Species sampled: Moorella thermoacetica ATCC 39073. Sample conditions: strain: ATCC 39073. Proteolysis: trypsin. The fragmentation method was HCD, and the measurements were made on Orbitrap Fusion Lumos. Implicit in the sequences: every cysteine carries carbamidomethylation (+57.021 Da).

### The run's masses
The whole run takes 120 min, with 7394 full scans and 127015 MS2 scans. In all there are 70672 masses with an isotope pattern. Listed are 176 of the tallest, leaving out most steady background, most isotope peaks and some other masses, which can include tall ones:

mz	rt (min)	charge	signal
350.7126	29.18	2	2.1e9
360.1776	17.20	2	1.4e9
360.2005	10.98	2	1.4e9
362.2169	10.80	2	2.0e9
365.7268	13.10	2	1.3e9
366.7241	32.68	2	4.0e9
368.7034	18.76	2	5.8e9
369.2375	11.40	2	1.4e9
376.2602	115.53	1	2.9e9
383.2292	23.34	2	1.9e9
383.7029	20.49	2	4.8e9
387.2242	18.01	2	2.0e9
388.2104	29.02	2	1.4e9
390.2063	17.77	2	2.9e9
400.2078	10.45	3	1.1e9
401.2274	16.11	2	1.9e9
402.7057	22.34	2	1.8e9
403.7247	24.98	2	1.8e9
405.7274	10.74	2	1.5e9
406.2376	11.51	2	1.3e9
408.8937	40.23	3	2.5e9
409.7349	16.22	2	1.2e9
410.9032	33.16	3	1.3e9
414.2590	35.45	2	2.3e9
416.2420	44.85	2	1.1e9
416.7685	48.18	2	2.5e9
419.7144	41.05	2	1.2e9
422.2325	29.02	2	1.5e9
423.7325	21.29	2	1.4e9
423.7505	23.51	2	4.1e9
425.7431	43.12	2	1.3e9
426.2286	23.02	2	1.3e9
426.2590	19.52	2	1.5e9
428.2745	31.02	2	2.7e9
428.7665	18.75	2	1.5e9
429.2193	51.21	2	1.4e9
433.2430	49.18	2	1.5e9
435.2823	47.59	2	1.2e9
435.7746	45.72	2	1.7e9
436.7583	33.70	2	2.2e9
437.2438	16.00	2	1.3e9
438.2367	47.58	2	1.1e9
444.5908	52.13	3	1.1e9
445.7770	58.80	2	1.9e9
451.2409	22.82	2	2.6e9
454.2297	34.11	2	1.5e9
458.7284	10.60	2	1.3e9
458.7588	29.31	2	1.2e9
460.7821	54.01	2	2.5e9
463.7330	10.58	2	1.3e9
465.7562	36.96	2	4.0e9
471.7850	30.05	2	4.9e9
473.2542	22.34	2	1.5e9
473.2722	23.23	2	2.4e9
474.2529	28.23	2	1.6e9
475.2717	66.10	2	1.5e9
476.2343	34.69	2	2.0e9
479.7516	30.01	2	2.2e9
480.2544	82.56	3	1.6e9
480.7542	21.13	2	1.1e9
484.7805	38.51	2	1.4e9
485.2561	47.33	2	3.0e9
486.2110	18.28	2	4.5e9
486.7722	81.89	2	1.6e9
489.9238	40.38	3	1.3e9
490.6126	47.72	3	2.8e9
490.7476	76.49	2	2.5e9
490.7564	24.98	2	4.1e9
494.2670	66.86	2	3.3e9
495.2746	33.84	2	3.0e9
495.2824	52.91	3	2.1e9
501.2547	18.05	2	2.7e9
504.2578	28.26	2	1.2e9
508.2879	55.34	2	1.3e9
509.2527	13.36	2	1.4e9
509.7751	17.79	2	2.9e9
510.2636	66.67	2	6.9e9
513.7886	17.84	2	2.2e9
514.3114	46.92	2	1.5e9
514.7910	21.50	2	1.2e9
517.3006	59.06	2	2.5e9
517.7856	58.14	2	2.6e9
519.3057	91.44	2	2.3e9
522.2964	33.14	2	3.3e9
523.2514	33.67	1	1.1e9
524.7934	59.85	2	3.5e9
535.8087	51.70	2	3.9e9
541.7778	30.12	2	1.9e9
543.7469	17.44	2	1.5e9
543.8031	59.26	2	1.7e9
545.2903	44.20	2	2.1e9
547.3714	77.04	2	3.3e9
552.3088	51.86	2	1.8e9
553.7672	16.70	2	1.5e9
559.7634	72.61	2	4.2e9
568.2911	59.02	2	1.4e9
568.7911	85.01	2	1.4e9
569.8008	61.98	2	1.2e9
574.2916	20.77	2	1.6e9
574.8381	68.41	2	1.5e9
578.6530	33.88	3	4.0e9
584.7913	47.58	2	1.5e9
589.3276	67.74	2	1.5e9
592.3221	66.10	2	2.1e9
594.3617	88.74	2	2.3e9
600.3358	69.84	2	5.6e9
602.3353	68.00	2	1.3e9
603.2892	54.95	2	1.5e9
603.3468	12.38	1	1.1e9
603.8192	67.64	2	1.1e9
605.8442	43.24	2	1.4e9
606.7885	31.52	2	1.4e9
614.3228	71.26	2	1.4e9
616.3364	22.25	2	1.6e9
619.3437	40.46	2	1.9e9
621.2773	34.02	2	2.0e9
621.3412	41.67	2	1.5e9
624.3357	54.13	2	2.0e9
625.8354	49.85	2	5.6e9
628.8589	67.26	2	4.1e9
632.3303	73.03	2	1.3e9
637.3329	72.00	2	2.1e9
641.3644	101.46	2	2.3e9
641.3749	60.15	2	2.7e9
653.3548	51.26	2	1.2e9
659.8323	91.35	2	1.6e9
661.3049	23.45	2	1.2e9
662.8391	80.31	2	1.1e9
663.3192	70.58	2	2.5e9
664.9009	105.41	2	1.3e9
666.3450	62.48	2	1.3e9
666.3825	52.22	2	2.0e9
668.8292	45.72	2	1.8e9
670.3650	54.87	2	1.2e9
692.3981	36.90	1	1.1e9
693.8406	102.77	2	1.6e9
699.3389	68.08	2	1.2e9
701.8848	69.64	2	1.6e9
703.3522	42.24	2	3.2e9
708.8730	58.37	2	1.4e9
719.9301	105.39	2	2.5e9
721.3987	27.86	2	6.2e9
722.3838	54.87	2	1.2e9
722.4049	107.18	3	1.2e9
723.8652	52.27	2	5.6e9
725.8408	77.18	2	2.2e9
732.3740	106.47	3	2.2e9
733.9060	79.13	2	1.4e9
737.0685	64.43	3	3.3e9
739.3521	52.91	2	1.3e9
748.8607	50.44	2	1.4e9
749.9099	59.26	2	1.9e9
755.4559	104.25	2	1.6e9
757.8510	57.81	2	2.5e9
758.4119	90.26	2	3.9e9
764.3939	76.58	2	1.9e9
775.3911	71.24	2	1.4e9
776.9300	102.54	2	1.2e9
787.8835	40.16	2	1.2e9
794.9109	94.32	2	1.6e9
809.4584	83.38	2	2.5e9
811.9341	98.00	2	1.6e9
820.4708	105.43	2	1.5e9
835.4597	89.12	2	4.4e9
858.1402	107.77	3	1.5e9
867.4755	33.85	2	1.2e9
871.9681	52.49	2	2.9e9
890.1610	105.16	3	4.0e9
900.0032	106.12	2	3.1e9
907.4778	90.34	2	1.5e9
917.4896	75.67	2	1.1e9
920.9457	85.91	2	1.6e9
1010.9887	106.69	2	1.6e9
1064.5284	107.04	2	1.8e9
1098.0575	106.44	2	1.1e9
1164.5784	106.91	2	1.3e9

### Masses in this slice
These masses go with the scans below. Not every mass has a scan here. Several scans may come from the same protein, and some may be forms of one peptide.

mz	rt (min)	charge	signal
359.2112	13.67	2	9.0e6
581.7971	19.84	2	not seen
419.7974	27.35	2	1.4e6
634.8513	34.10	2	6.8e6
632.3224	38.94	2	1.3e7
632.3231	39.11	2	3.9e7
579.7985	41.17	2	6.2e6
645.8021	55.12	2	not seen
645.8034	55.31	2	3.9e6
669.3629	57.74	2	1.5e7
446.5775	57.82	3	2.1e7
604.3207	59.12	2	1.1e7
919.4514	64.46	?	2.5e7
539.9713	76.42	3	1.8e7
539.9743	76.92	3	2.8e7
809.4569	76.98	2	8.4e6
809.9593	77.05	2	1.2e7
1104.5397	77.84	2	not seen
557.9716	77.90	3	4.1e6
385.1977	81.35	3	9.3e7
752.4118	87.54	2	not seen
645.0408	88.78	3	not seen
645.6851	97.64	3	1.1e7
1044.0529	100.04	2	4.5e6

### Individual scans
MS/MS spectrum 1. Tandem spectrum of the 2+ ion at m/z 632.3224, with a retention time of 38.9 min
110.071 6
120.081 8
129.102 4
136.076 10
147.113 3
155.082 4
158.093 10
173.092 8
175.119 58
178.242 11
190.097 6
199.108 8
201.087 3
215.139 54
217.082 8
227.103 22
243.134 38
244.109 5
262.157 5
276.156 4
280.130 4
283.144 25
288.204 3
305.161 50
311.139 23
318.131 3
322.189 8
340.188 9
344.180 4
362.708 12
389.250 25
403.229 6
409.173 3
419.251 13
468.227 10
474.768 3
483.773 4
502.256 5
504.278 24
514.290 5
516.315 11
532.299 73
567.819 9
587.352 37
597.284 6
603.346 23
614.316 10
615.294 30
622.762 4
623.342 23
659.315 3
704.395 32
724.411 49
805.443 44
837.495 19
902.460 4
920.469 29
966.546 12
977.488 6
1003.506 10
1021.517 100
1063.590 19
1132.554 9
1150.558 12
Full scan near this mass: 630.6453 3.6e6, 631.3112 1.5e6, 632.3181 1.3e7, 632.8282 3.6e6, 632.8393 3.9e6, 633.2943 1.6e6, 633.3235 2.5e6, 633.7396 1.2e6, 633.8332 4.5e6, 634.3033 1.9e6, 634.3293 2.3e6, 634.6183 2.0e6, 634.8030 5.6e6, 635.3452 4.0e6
Matched peaks:
* 175.119 = y(1) +R
* 288.204 = y(2) +L
* 389.250 = y(3) +T
* 504.278 = y(4) +D
* 603.346 = y(5) +V
* 704.395 = y(6) +T
* 805.443 = y(7) +T
* 403.229 = y(7)²⁺
* 920.469 = y(8) +D
* 1021.517 = y(9) +T
* 1150.558 = y(10) +E
* 243.134 = b(2) +LE
* 344.180 = b(3) +T
* 158.093 = y(1)-NH3
* 902.460 = y(8)-H2O
* 1003.506 = y(9)-H2O
* 502.256 = y(9)-H2O²⁺
* 1132.554 = y(10)-H2O
* 215.139 = a(2)
* 217.082 = internal-TD
* 318.131 = internal-TDT
Peptide call: LETDTTVDTLR - 0.90
Protein: Probable UbiX-like flavin prenyltransferase (Moth_0094, Q2RMA6)

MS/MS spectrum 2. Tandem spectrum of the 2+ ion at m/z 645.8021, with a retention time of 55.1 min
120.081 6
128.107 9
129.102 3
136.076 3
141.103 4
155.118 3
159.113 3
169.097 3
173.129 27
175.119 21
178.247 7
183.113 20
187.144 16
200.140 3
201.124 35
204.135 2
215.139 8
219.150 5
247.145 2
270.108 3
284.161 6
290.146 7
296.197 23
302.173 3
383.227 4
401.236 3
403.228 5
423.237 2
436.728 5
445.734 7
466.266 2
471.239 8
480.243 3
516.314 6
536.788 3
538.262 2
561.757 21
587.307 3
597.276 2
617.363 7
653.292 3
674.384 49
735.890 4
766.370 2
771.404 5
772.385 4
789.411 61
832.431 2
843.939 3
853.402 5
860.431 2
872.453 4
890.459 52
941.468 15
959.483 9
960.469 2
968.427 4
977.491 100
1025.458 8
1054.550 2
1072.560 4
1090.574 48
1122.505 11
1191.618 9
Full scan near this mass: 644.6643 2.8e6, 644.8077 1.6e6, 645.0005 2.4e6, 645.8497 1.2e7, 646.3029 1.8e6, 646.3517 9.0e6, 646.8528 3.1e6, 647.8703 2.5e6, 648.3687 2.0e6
Matched peaks:
* 175.119 = y(1) +R
* 423.237 = y(3) +FT
* 538.262 = y(4) +D
* 653.292 = y(5) +D
* 766.370 = y(6) +L
* 853.402 = y(7) +S
* 968.427 = y(8) +D
* 1025.458 = y(9) +G
* 1122.505 = y(10) +P
* 561.757 = y(10)²⁺
* 597.276 = y(11)²⁺ +A
* 169.097 = b(2) +PA
* 141.103 = a(2)
* 120.081 = immonium F
Peptide call: PAPGDSLDDFTR - 0.90
Protein: Protein-glutamate methylesterase/protein-glutamine glutaminase (cheB, Q2RKH8)

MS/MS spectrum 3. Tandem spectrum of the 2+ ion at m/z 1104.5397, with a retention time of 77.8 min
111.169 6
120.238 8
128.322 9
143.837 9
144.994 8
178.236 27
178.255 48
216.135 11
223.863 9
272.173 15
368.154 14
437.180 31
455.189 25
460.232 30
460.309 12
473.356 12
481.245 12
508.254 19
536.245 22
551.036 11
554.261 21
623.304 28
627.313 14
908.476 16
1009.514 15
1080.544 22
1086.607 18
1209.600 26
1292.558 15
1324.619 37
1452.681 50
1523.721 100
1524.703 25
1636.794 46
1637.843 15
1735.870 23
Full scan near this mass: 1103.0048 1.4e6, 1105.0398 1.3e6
Matched peaks:
* 272.173 = y(2) +PR
* 460.232 = y(4) +GM
* 623.304 = y(5) +Y
* 908.476 = y(8) +SVV
* 1009.514 = y(9) +T
* 1080.544 = y(10) +A
* 1209.600 = y(11) +E
* 1324.619 = y(12) +D
* 1452.681 = y(13) +Q
* 1523.721 = y(14) +A
* 1636.794 = y(15) +I
* 1735.870 = y(16) +V
* 455.189 = b(5)-H2O
* 554.261 = b(6)-H2O
Peptide call: EQGGTVIAQDEATSVVYGMPR - 0.99
Protein: Protein-glutamate methylesterase/protein-glutamine glutaminase (cheB, Q2RKH8)

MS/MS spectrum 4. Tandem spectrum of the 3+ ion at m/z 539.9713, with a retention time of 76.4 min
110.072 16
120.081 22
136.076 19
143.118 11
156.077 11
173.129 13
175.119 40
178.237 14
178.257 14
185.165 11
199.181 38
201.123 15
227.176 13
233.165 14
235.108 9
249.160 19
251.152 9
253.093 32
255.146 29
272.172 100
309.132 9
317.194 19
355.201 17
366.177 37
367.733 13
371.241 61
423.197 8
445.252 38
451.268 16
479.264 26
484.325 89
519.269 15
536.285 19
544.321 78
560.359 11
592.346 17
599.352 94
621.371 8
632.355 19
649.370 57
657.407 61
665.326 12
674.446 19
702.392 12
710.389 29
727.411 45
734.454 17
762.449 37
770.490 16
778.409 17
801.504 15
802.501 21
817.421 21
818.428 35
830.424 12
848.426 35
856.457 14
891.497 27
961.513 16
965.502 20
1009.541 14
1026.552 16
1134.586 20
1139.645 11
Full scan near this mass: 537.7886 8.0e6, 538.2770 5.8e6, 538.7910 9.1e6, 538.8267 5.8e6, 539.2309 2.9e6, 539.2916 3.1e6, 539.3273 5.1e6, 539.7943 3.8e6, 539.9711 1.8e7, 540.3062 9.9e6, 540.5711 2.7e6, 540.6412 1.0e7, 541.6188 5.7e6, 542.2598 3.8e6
Matched peaks:
* 175.119 = y(1) +R
* 272.172 = y(2) +P
* 371.241 = y(3) +V
* 484.325 = y(4) +L
* 599.352 = y(5) +D
* 727.411 = y(6) +Q
* 856.457 = y(7) +E
* 1026.552 = y(9) +GL
* 1139.645 = y(10) +L
* 227.176 = b(2) +IL
* 479.264 = b(4) +DH
* 592.346 = b(5) +L
* 649.370 = b(6) +G
* 762.449 = b(7) +L
* 891.497 = b(8) +E
* 1134.586 = b(10) +QD
* 255.146 = y(2)-NH3
* 710.389 = y(6)-NH3
* 355.201 = y(6)-H2O²⁺
* 1009.541 = y(9)-NH3
* 199.181 = a(2)
* 451.268 = a(4)
* 621.371 = a(6)
* 734.454 = a(7)
* 251.152 = internal-HL
* 253.093 = internal-DH
* 366.177 = internal-LDH
* 423.197 = internal-DHLG
* 110.072 = immonium H
Peptide call: ILDHLGLEQDLVPR - 0.99
Protein: Probable UbiX-like flavin prenyltransferase (Moth_0094, Q2RMA6)

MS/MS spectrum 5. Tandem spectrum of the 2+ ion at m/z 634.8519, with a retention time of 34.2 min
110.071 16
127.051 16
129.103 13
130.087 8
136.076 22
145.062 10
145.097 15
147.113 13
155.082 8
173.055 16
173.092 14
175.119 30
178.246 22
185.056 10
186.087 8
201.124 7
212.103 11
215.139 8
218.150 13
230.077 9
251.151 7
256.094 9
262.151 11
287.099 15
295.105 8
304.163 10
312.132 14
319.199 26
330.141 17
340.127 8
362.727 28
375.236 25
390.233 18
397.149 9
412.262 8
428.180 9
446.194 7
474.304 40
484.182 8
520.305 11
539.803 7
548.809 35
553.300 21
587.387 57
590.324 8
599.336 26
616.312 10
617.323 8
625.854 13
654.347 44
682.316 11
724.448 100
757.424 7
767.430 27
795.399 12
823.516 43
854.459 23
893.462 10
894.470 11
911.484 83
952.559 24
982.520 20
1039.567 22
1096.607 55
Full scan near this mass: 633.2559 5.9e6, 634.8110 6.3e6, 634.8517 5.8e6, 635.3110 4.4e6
Matched peaks:
* 175.119 = y(1) +R
* 262.151 = y(2) +S
* 375.236 = y(3) +L
* 474.304 = y(4) +V
* 587.387 = y(5) +L
* 724.448 = y(6) +H
* 362.727 = y(6)²⁺
* 823.516 = y(7) +V
* 412.262 = y(7)²⁺
* 952.559 = y(8) +E
* 520.305 = y(9)²⁺ +S
* 1096.607 = y(10) +G
* 548.809 = y(10)²⁺
* 599.336 = y(11)²⁺ +T
* 173.092 = b(2) +AT
* 446.194 = b(5) +GSE
* 682.316 = b(7) +VH
* 795.399 = b(8) +L
* 894.470 = b(9) +V
* 539.803 = y(10)-H2O²⁺
* 590.324 = y(11)-H2O²⁺
* 155.082 = b(2)-H2O
* 212.103 = b(3)-H2O
* 428.180 = b(5)-H2O
* 145.097 = a(2)
* 127.051 = internal-GS-H2O
* 145.062 = internal-GS
* 201.124 = internal-LS
* 251.151 = internal-HL
* 110.071 = immonium H
Peptide call: ATGSEVHLVLSR - 0.99
Protein: Probable UbiX-like flavin prenyltransferase (Moth_0094, Q2RMA6)

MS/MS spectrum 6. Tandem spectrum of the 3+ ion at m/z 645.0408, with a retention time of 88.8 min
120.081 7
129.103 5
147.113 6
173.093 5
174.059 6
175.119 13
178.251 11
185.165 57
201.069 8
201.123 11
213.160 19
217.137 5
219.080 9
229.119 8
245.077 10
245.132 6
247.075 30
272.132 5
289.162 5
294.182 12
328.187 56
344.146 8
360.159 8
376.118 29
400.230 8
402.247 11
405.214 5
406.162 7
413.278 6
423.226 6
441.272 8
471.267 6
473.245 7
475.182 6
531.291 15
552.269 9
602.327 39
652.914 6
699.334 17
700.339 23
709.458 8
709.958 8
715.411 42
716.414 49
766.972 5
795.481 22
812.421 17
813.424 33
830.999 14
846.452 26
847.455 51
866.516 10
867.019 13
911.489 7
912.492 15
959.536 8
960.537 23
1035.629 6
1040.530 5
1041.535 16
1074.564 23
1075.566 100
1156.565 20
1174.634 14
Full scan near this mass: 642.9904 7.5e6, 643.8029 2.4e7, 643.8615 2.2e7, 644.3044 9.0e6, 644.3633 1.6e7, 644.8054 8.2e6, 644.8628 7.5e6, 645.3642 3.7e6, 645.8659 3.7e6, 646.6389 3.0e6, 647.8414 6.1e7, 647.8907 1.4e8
Matched peaks:
* 175.119 = y(1) +R
* 400.230 = y(4) +PAG
* 471.267 = y(5) +A
* 1035.629 = y(11)
* 652.914 = y(13)²⁺ +LR
* 709.458 = y(14)²⁺ +I
* 766.972 = y(15)²⁺ +D
* 795.481 = y(16)²⁺ +G
* 830.999 = y(17)²⁺ +A
* 866.516 = y(18)²⁺ +A
* 173.093 = a(2)
* 709.958 = y(14)²⁺ M+1
* 867.019 = y(18)²⁺ M+1
Peptide call: EAAAGDILRPGLALLAPAGR picked at isotope +1 - 0.90
Protein: Protein-glutamate methylesterase/protein-glutamine glutaminase (cheB, Q2RKH8)

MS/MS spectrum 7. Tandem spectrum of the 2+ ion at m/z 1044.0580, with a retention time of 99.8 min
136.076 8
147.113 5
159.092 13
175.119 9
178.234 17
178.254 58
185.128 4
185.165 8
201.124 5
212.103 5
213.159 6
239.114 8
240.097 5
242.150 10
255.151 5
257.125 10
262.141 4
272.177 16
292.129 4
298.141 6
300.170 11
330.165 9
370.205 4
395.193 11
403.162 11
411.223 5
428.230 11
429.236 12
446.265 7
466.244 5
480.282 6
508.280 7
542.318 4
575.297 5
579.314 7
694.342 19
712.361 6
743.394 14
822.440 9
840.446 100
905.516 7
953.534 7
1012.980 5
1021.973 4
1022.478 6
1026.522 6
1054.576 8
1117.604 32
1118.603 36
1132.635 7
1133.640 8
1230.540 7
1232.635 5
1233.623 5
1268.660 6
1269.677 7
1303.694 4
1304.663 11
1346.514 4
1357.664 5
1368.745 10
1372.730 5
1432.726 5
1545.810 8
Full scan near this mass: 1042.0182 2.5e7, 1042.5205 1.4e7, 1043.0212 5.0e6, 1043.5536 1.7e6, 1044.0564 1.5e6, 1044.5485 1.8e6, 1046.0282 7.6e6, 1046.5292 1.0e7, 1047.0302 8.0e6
Matched peaks:
* 175.119 = y(1) +R
* 466.244 = y(4) +GYA
* 1118.603 = y(10)
* 1233.623 = y(11) +D
* 1304.663 = y(12) +A
* 1432.726 = y(13) +Q
* 1545.810 = y(14) +L
* 213.159 = b(2) +LV
* 429.236 = b(4) +TD
* 542.318 = b(5) +I
* 411.223 = b(4)-H2O
* 185.165 = a(2)
* 136.076 = immonium Y
Peptide call: LVTDILQADPDIQ[Deamidated]VVGYAR - 0.45; else LVTDILQ[Deamidated]ADPDIQVVGYAR - 0.35
The fragments leave the site open.
Protein: Protein-glutamate methylesterase/protein-glutamine glutaminase (cheB, Q2RKH8), if the peptide is right

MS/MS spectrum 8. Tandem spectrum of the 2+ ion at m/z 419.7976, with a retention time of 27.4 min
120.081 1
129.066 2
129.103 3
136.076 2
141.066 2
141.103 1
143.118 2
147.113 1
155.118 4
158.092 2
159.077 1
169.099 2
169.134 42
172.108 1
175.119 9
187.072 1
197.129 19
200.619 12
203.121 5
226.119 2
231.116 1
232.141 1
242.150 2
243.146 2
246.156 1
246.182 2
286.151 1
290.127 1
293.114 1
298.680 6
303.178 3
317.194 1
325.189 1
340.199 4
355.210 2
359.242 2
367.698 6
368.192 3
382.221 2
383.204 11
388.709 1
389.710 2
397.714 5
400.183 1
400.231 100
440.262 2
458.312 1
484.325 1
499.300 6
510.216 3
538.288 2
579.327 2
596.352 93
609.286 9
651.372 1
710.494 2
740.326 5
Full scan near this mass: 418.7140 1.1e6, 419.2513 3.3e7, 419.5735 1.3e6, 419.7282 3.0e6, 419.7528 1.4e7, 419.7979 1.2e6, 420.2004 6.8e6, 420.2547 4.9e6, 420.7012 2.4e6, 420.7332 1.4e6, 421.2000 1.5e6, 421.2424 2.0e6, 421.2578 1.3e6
Matched peaks:
* 175.119 = y(1) +R
* 484.325 = y(4) +LVP
* 710.494 = y(6) +LI
* 158.092 = y(1)-NH3
Peptide call: KLILVPR - 0.90
Protein: Probable UbiX-like flavin prenyltransferase (Moth_0094, Q2RMA6)
Likely also present: AGIPVPAGR, 2+, precursor 419.25. Ions: b(2) 129.066, y(2) 232.141, b(3) 242.150, y(3) 303.178, y(4) 400.231, y(5) 499.300, y(6) 596.352

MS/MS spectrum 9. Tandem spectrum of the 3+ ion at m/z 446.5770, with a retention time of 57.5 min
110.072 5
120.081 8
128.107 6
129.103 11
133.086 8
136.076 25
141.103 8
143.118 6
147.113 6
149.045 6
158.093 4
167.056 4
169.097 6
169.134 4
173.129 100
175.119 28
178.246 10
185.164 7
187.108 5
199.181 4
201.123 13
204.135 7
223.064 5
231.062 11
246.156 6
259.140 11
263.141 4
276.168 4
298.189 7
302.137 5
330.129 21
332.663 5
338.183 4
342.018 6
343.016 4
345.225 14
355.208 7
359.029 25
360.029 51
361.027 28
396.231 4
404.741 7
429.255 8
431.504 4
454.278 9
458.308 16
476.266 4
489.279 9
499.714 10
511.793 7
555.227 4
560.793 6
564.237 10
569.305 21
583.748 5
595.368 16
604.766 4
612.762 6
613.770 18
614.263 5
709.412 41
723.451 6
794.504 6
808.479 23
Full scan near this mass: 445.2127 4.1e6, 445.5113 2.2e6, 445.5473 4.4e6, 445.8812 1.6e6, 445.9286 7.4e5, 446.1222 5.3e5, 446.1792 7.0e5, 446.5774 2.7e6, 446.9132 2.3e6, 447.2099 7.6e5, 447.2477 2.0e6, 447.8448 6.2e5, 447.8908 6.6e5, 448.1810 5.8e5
Matched peaks:
* 175.119 = y(1) +R
* 246.156 = y(2) +A
* 345.225 = y(3) +V
* 458.308 = y(4) +L
* 595.368 = y(5) +H
* 298.189 = y(5)²⁺
* 709.412 = y(6) +N
* 355.208 = y(6)²⁺
* 808.479 = y(7) +V
* 404.741 = y(7)²⁺
* 454.278 = y(8)²⁺ +V
* 511.793 = y(9)²⁺ +D
* 569.305 = y(10)²⁺ +D
* 201.123 = b(2) +TV
* 158.093 = y(1)-NH3
* 396.231 = y(7)-NH3²⁺
* 560.793 = y(10)-NH3²⁺
* 173.129 = a(2)
* 231.062 = internal-DD
* 330.129 = internal-VDD
* 110.072 = immonium H
Peptide call: TVDDVVNHLVAR - 0.99
Protein: Probable UbiX-like flavin prenyltransferase (Moth_0094, Q2RMA6)

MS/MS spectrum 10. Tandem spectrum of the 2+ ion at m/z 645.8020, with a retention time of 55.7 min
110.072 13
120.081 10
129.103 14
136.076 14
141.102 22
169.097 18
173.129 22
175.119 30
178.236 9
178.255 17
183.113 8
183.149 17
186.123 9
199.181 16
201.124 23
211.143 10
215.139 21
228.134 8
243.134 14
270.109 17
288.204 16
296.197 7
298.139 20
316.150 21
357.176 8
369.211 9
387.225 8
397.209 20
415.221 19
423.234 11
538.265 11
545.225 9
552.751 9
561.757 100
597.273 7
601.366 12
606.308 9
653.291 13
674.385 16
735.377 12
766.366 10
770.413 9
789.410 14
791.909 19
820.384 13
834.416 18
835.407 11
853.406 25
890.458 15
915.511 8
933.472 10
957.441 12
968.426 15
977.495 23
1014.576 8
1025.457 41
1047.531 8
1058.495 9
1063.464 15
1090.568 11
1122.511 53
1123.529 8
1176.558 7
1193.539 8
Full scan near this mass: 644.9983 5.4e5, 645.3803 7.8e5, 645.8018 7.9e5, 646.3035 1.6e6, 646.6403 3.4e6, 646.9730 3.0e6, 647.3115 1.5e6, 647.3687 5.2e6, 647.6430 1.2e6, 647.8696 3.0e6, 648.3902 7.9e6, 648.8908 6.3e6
Same precursor as scan 2. Shared peaks include scan 2's y(5), y(6), y(7), y(8), y(9), y(10), y(10)²⁺ and y(11)²⁺.
Matched peaks:
* 175.119 = y(1) +R
* 423.234 = y(3) +FT
* 538.265 = y(4) +D
* 653.291 = y(5) +D
* 766.366 = y(6) +L
* 853.406 = y(7) +S
* 968.426 = y(8) +D
* 1025.457 = y(9) +G
* 1122.511 = y(10) +P
* 561.757 = y(10)²⁺
* 1193.539 = y(11) +A
* 597.273 = y(11)²⁺
* 169.097 = b(2) +PA
* 835.407 = y(7)-H2O
* 552.751 = y(10)-H2O²⁺
* 141.102 = a(2)
* 270.109 = internal-PGD
* 298.139 = internal-DSL-H2O
* 316.150 = internal-DSL
* 120.081 = immonium F
Peptide call: PAPGDSLDDFTR - 0.99
Protein: Protein-glutamate methylesterase/protein-glutamine glutaminase (cheB, Q2RKH8)

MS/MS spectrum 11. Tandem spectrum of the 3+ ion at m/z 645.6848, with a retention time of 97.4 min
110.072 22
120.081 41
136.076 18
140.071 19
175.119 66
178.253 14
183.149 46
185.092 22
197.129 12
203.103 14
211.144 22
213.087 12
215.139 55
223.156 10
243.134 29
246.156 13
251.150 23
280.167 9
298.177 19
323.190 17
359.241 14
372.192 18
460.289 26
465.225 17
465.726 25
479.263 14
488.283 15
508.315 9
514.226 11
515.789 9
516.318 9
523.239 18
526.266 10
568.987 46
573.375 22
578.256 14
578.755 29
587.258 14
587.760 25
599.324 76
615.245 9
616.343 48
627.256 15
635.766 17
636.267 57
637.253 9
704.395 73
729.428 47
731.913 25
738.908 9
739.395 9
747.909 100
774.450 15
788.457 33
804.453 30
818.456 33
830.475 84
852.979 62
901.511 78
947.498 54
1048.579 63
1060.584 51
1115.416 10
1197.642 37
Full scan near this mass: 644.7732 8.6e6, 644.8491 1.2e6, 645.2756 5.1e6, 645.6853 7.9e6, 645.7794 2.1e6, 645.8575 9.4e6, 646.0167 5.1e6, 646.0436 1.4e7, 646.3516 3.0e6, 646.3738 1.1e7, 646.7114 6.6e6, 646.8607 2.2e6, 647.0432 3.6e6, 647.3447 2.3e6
Matched peaks:
* 175.119 = y(1) +R
* 246.156 = y(2) +A
* 359.241 = y(3) +L
* 460.289 = y(4) +T
* 573.375 = y(5) +L
* 818.456 = y(7) +NM
* 947.498 = y(8) +E
* 1060.584 = y(9) +L
* 1197.642 = y(10) +H
* 599.324 = y(10)²⁺
* 704.395 = y(12)²⁺ +PI
* 747.909 = y(13)²⁺ +S
* 804.453 = y(14)²⁺ +L
* 852.979 = y(15)²⁺ +P
* 568.987 = y(15)³⁺
* 738.908 = y(13)-H2O²⁺
* 739.395 = y(13)-NH3²⁺
* 213.087 = b(2)-H2O
* 203.103 = a(2)
* 280.167 = internal-PLS-H2O
* 298.177 = internal-PLS
* 508.315 = internal-PLSPI
* 110.072 = immonium H
Peptide call: ETPLSPIHLENMLTLAR - 0.99
Protein: Probable UbiX-like flavin prenyltransferase (Moth_0094, Q2RMA6)
Likely also present: ELFATLQELAR, 2+, precursor 645.86. Ions: b(2) 243.134, y(4) 488.283, y(5) 616.343, y(6) 729.428, y(7) 830.475, y(8) 901.511, y(9) 1048.579

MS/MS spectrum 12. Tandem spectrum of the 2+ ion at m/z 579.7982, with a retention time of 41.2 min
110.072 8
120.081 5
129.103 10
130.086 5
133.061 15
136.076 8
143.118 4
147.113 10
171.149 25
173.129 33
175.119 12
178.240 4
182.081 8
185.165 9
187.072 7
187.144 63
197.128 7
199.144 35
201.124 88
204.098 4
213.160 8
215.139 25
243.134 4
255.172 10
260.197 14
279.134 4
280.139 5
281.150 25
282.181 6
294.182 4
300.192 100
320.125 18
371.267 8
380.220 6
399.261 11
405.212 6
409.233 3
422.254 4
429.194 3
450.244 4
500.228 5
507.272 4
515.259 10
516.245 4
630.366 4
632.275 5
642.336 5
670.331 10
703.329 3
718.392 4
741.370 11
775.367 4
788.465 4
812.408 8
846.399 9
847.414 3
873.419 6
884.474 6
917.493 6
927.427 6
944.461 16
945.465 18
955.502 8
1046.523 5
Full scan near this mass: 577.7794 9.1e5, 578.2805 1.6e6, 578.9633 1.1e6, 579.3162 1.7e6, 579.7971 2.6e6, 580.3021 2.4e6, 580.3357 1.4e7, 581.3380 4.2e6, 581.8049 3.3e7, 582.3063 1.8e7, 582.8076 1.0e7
Matched peaks:
* 133.061 = y(1) +N
* 204.098 = y(2) +A
* 632.275 = y(6)
* 873.419 = y(9) +GIA
* 944.461 = y(10) +A
* 215.139 = b(2) +TL
* 955.502 = b(10)
* 187.072 = y(2)-NH3
* 927.427 = y(10)-NH3
* 197.128 = b(2)-H2O
* 187.144 = a(2)
* 110.072 = immonium H
* 136.076 = immonium Y
* 945.465 = y(10) M+1
Peptide call: TLAGIAHGYAAN - 0.99
Protein: Probable UbiX-like flavin prenyltransferase (Moth_0094, Q2RMA6)

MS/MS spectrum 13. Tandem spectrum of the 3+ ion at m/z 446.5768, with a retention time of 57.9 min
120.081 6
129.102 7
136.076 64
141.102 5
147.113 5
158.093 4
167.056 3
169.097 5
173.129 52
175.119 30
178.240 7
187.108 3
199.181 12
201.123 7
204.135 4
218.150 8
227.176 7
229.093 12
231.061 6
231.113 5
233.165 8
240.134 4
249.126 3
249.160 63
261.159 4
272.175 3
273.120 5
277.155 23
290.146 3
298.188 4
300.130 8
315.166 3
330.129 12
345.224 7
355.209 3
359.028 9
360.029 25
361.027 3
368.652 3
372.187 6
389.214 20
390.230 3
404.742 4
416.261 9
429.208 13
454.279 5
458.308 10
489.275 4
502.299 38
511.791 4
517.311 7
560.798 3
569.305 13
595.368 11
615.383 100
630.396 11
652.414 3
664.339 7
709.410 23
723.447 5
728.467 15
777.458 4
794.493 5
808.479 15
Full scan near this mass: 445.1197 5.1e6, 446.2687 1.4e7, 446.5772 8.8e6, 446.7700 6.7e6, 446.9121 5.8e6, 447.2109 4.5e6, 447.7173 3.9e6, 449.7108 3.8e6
Same precursor as scan 9 and at about the same time. Recurring here: scan 9's y(5)²⁺, y(6), y(6)²⁺, y(7), y(7)²⁺, y(8)²⁺, y(9)²⁺ and y(10)²⁺.
Matched peaks:
* 175.119 = y(1) +R
* 345.224 = y(3) +VA
* 458.308 = y(4) +L
* 595.368 = y(5) +H
* 298.188 = y(5)²⁺
* 709.410 = y(6) +N
* 355.209 = y(6)²⁺
* 808.479 = y(7) +V
* 404.742 = y(7)²⁺
* 454.279 = y(8)²⁺ +V
* 511.791 = y(9)²⁺ +D
* 569.305 = y(10)²⁺ +D
* 201.123 = b(2) +TV
* 158.093 = y(1)-NH3
* 173.129 = a(2)
* 330.129 = internal-VDD
Peptide call: TVDDVVNHLVAR - 0.99
Protein: Probable UbiX-like flavin prenyltransferase (Moth_0094, Q2RMA6)
Likely also present: LFILQTR, 2+, precursor 445.78. Ions: b(2) 261.159, y(4) 517.311, b(5) 615.383, y(5) 630.396, y(6) 777.458

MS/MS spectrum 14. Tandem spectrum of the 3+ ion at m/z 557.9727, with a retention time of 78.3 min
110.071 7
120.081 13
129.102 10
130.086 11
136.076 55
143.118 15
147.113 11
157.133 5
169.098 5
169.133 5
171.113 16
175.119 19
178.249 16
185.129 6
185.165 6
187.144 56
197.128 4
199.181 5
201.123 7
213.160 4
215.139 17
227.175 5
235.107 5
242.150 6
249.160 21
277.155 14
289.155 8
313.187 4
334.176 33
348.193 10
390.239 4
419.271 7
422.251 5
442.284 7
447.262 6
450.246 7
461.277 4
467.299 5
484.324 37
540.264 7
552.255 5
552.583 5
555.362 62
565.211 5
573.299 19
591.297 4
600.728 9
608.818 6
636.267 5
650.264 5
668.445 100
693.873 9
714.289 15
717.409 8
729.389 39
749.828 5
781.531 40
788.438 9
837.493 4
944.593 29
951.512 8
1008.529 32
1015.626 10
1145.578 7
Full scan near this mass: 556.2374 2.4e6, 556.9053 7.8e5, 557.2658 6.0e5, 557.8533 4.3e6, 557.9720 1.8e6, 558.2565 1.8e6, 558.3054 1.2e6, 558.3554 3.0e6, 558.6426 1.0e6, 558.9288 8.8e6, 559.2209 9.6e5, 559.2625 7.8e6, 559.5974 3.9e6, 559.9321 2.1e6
Relative to scan 12, the neutral mass is about 513.31 Da heavier. Recurring here: scan 12's b(2). Moved by the same mass: scan 12's y(2) to 717.409 (y(6) here), y(6) to 1145.578 (y(10) here).
Matched peaks:
* 175.119 = y(1) +R
* 717.409 = y(6)
* 788.438 = y(7) +A
* 951.512 = y(8) +Y
* 1008.529 = y(9) +G
* 1145.578 = y(10) +H
* 573.299 = y(10)²⁺
* 608.818 = y(11)²⁺ +A
* 693.873 = y(13)²⁺ +GI
* 729.389 = y(14)²⁺ +A
* 215.139 = b(2) +TL
* 197.128 = b(2)-H2O
* 187.144 = a(2)
* 242.150 = internal-LAG
* 313.187 = internal-AGIA
* 110.071 = immonium H
* 136.076 = immonium Y
Peptide call: TLAGIAHGYAANLIMR - 0.99
Protein: Probable UbiX-like flavin prenyltransferase (Moth_0094, Q2RMA6)
Likely also present: VAYLLAPIVR, 2+, precursor 557.85. Ions: b(2) 171.113, b(3) 334.176, b(4) 447.262, y(4) 484.324, y(5) 555.362, y(6) 668.445, y(7) 781.531, y(8) 944.593, y(9) 1015.626

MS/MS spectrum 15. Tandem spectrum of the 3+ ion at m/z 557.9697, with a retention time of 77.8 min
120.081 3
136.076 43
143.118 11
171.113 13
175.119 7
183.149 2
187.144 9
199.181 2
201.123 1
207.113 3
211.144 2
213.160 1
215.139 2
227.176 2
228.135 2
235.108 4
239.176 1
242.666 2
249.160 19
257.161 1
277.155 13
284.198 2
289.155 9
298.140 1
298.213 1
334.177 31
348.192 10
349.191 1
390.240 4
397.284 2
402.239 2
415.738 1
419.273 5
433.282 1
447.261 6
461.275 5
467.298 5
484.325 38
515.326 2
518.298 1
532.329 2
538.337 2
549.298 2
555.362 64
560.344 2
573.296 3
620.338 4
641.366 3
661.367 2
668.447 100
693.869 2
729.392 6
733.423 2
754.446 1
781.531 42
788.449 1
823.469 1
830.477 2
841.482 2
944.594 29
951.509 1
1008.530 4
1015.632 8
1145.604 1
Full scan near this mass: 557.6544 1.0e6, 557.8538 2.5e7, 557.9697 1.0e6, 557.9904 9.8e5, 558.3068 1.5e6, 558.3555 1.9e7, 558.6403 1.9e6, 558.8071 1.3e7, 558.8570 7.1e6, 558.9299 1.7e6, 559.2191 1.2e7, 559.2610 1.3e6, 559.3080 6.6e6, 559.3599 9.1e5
The same precursor as scan 14. The peaks in common include scan 14's b(2), y(1), y(7), y(8), y(9), y(10)²⁺, y(13)²⁺ and y(14)²⁺.
Matched peaks:
* 175.119 = y(1) +R
* 532.329 = y(4) +LIM
* 788.449 = y(7) +AAN
* 951.509 = y(8) +Y
* 1008.530 = y(9) +G
* 573.296 = y(10)²⁺ +H
* 693.869 = y(13)²⁺ +GIA
* 729.392 = y(14)²⁺ +A
* 215.139 = b(2) +TL
* 187.144 = a(2)
* 136.076 = immonium Y
Peptide call: TLAGIAHGYAANLIMR - 0.90
Protein: Probable UbiX-like flavin prenyltransferase (Moth_0094, Q2RMA6)
Likely also present: VAYLLAPIVR, 2+, precursor 557.85. Ions: b(2) 171.113, b(3) 334.177, b(4) 447.261, y(4) 484.325, y(5) 555.362, b(5) 560.344, y(6) 668.447, y(7) 781.531, y(8) 944.594, y(9) 1015.632

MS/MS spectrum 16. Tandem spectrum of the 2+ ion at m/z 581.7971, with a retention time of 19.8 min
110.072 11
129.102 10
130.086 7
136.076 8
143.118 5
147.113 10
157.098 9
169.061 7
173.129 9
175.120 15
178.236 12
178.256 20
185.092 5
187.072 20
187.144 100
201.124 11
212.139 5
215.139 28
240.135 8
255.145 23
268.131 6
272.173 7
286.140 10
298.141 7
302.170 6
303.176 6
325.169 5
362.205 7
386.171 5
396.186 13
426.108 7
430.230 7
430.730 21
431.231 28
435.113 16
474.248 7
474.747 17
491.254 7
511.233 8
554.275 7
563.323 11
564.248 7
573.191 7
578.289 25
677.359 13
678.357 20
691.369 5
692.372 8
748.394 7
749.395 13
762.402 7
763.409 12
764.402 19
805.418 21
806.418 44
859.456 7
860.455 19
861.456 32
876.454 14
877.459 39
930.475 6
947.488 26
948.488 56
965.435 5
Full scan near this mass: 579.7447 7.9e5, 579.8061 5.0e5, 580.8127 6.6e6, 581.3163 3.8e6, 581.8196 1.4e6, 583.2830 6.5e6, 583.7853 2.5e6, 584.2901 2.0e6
Matched peaks:
* 175.120 = y(1) +R
* 491.254 = y(5)
* 578.289 = y(6) +S
* 677.359 = y(7) +V
* 748.394 = y(8) +A
* 805.418 = y(9) +G
* 876.454 = y(10) +A
* 187.072 = b(2) +EG
* 286.140 = b(3) +V
* 169.061 = b(2)-H2O
* 268.131 = b(3)-H2O
* 396.186 = b(5)-H2O
* 678.357 = y(7) M+1
* 749.395 = y(8) M+1
* 806.418 = y(9) M+1
* 877.459 = y(10) M+1
Peptide call: EGVAGAVSAGSTR picked at isotope +1 - 0.99
Protein: Protein-glutamate methylesterase/protein-glutamine glutaminase (cheB, Q2RKH8)

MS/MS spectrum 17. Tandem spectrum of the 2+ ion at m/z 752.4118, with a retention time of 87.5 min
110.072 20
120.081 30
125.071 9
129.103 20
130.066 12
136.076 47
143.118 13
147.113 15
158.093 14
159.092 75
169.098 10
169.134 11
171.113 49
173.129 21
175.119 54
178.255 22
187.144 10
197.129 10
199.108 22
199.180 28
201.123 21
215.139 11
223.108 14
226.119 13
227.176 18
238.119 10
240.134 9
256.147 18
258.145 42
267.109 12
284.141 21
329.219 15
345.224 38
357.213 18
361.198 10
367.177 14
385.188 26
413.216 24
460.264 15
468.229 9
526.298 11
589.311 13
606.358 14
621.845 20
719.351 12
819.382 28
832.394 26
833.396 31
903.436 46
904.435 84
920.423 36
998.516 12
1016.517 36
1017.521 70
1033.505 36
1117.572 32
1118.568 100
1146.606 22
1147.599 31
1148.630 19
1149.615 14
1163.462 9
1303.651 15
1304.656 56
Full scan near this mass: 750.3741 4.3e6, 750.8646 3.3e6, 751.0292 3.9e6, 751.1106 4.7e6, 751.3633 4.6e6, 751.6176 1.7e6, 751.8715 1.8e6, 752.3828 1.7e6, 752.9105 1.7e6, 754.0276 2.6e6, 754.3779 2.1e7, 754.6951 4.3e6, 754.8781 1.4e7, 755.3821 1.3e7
Matched peaks:
* 175.119 = y(1) +R
* 345.224 = y(3) +GL
* 819.382 = y(8)
* 920.423 = y(9) +T
* 1033.505 = y(10) +L
* 1146.606 = y(11) +I
* 201.123 = b(2) +SL
* 258.145 = b(3) +G
* 357.213 = b(4) +V
* 158.093 = y(1)-NH3
* 240.134 = b(3)-H2O
* 173.129 = a(2)
* 329.219 = a(4)
* 1147.599 = y(11) M+1
Peptide call: SLGVILTGMGNDGLR picked at isotope +1 - 0.90
Protein: Protein-glutamate methylesterase/protein-glutamine glutaminase (cheB, Q2RKH8)

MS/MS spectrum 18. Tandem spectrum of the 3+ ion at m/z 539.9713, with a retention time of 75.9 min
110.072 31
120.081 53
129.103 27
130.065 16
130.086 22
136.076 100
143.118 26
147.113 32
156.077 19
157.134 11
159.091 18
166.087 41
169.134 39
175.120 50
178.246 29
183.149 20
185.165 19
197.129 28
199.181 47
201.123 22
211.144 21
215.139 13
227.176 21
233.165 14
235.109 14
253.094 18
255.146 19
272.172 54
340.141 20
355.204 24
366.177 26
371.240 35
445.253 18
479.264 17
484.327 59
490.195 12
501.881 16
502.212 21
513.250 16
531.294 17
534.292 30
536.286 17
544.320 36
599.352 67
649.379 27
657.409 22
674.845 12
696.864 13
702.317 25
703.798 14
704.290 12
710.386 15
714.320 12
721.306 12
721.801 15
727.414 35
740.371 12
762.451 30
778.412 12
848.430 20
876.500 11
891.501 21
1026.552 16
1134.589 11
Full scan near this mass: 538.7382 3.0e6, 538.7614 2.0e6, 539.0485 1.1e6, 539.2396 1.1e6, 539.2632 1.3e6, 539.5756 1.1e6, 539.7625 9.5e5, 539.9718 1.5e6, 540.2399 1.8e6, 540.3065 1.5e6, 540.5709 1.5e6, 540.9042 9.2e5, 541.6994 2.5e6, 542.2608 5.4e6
Same precursor as scan 4. The peaks in common include that scan's b(10), y(1), y(2), y(3), y(4), y(5), y(6) and y(9).
Matched peaks:
* 175.120 = y(1) +R
* 272.172 = y(2) +P
* 371.240 = y(3) +V
* 484.327 = y(4) +L
* 599.352 = y(5) +D
* 727.414 = y(6) +Q
* 1026.552 = y(9) +GLE
* 227.176 = b(2) +IL
* 479.264 = b(4) +DH
* 649.379 = b(6) +LG
* 762.451 = b(7) +L
* 891.501 = b(8) +E
* 1134.589 = b(10) +QD
* 255.146 = y(2)-NH3
* 710.386 = y(6)-NH3
* 355.204 = y(6)-H2O²⁺
* 199.181 = a(2)
* 534.292 = prec-NH3³⁺
* 366.177 = internal-LDH
* 110.072 = immonium H
Peptide call: ILDHLGLEQDLVPR - 0.99
Protein: Probable UbiX-like flavin prenyltransferase (Moth_0094, Q2RMA6)

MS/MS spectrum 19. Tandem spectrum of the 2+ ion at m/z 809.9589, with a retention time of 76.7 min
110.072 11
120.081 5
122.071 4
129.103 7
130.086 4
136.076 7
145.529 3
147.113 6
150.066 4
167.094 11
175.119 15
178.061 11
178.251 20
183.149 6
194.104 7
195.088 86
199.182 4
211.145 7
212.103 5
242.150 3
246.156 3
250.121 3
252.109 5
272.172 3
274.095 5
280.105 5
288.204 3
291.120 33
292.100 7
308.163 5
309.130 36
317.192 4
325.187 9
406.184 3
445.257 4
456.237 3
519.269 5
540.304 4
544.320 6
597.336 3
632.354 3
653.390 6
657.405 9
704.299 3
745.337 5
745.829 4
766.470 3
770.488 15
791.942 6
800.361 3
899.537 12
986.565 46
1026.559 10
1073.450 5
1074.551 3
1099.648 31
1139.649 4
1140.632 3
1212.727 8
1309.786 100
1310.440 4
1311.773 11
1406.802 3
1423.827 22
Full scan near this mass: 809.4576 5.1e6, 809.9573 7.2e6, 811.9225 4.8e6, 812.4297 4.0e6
Matched peaks: -
Peptide call: no peptide assigned

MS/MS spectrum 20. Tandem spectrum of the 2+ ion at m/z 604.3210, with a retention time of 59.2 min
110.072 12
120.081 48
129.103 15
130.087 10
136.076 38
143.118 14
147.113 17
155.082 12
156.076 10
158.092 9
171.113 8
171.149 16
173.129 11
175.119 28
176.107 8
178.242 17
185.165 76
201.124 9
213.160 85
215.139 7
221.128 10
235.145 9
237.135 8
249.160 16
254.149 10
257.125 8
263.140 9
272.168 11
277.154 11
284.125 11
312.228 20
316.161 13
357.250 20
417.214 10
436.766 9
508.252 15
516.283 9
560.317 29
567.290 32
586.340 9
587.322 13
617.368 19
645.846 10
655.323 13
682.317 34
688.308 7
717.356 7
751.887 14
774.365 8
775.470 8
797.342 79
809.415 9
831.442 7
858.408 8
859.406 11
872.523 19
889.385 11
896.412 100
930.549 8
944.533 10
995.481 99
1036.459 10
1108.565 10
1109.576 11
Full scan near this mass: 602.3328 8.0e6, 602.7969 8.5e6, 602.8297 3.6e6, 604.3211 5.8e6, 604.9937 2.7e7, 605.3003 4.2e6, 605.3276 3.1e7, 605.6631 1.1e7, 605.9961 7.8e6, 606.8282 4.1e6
Matched peaks:
* 175.119 = y(1) +R
* 567.290 = y(5)
* 682.317 = y(6) +D
* 797.342 = y(7) +D
* 896.412 = y(8) +V
* 995.481 = y(9) +V
* 1108.565 = y(10) +L
* 213.160 = b(2) +VL
* 312.228 = b(3) +V
* 158.092 = y(1)-NH3
* 185.165 = a(2)
* 120.081 = immonium F
* 1109.576 = y(10) M+1
Peptide call: VLVVDDSAFSR - 0.99
Protein: Protein-glutamate methylesterase/protein-glutamine glutaminase (cheB, Q2RKH8)

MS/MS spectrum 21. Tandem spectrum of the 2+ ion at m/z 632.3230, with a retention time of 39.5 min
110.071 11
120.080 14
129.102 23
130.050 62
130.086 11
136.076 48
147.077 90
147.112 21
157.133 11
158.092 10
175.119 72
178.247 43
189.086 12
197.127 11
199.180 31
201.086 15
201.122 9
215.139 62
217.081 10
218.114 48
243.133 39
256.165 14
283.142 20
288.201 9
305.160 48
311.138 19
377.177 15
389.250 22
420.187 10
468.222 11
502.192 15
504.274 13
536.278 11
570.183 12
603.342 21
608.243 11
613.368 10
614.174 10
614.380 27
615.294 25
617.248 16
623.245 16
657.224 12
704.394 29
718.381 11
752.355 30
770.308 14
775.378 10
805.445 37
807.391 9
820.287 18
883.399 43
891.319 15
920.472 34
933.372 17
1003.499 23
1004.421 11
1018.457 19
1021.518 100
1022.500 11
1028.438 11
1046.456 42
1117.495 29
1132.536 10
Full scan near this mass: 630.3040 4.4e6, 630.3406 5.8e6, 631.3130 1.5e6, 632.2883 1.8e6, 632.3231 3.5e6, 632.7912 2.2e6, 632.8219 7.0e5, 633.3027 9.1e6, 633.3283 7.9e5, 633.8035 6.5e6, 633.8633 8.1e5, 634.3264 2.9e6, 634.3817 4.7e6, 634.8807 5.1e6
The same precursor as scan 1. The peaks in common include that scan's y(2), y(3), y(4), y(5), y(6), y(7), y(8) and y(9).
Matched peaks:
* 175.119 = y(1) +R
* 288.201 = y(2) +L
* 389.250 = y(3) +T
* 504.274 = y(4) +D
* 603.342 = y(5) +V
* 704.394 = y(6) +T
* 805.445 = y(7) +T
* 920.472 = y(8) +D
* 1021.518 = y(9) +T
* 243.133 = b(2) +LE
* 158.092 = y(1)-NH3
* 1003.499 = y(9)-H2O
* 1132.536 = y(10)-H2O
* 215.139 = a(2)
Peptide call: LETDTTVDTLR - 0.99
Protein: Probable UbiX-like flavin prenyltransferase (Moth_0094, Q2RMA6)

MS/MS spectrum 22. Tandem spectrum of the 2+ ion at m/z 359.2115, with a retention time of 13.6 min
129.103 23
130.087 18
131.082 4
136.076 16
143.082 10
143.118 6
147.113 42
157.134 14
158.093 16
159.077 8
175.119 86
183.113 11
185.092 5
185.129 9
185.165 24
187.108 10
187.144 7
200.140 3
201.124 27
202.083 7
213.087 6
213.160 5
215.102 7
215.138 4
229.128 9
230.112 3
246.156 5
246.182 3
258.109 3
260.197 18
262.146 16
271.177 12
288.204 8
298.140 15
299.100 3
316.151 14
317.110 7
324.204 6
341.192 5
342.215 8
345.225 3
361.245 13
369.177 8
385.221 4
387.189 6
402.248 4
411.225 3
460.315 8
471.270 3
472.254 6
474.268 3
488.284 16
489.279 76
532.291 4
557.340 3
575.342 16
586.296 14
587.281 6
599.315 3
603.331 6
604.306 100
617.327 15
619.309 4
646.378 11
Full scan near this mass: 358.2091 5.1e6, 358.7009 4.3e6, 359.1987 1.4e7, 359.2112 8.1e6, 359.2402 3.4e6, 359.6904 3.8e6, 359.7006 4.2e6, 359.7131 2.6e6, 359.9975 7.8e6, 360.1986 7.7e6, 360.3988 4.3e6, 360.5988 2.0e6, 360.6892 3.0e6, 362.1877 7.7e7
Matched peaks:
* 147.113 = y(1) +K
* 260.197 = y(2) +I
* 361.245 = y(3) +T
* 460.315 = y(4) +V
* 575.342 = y(5) +D
* 646.378 = y(6) +A
* 143.082 = b(2) +AA
* 258.109 = b(3) +D
* 129.103 = y(1)-H2O
* 130.087 = y(1)-NH3
* 230.112 = a(3)
Peptide call: AADVTIK - 0.99
Protein: Probable UbiX-like flavin prenyltransferase (Moth_0094, Q2RMA6)

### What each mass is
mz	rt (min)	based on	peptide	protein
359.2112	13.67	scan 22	AADVTIK	Probable UbiX-like flavin prenyltransferase (Q2RMA6)
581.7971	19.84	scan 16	EGVAGAVSAGSTR picked at isotope +1	cheB
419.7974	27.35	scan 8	KLILVPR	Probable UbiX-like flavin prenyltransferase (Q2RMA6)
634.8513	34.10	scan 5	ATGSEVHLVLSR	Probable UbiX-like flavin prenyltransferase (Q2RMA6)
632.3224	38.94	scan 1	LETDTTVDTLR	Probable UbiX-like flavin prenyltransferase (Q2RMA6)
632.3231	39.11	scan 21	LETDTTVDTLR	Probable UbiX-like flavin prenyltransferase (Q2RMA6)
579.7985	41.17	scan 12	TLAGIAHGYAAN	Probable UbiX-like flavin prenyltransferase (Q2RMA6)
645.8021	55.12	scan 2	PAPGDSLDDFTR	cheB
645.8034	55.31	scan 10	PAPGDSLDDFTR	cheB
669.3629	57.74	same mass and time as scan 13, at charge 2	TVDDVVNHLVAR	Probable UbiX-like flavin prenyltransferase (Q2RMA6)
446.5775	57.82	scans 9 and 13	TVDDVVNHLVAR	Probable UbiX-like flavin prenyltransferase (Q2RMA6)
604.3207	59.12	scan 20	VLVVDDSAFSR	cheB
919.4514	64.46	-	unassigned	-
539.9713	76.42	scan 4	ILDHLGLEQDLVPR	Probable UbiX-like flavin prenyltransferase (Q2RMA6)
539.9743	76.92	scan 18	ILDHLGLEQDLVPR	Probable UbiX-like flavin prenyltransferase (Q2RMA6)
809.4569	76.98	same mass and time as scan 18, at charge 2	ILDHLGLEQDLVPR	Probable UbiX-like flavin prenyltransferase (Q2RMA6)
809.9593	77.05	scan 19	unassigned	-
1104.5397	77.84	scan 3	EQGGTVIAQDEATSVVYGMPR	cheB
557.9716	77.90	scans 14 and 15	TLAGIAHGYAANLIMR	Probable UbiX-like flavin prenyltransferase (Q2RMA6)
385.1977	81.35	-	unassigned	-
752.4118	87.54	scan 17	SLGVILTGMGNDGLR picked at isotope +1	cheB
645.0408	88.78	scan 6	EAAAGDILRPGLALLAPAGR picked at isotope +1	cheB
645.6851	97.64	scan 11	ETPLSPIHLENMLTLAR	Probable UbiX-like flavin prenyltransferase (Q2RMA6)
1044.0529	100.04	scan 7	LVTDILQADPDIQ[Deamidated]VVGYAR (only a guess)	cheB, if the peptide is right

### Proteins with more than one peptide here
- Scans 1, 4, 5, 8, 9, 11, 12, 13, 14, 15, 18, 21 and 22: 9 peptides of Probable UbiX-like flavin prenyltransferase (Moth_0094, Q2RMA6). These scans cover residues 25-36, 44-54, 89-111, 115-138 and 156-181 of its 188 residues.
- Scans 2, 3, 6, 10, 16, 17 and 20: 6 peptides of Protein-glutamate methylesterase/protein-glutamine glutaminase (cheB, Q2RKH8). These scans cover residues 7-17, 109-120, 189-201, 291-310, 354-368 and 375-395 of its 424 residues. Scan 7 may belong here too.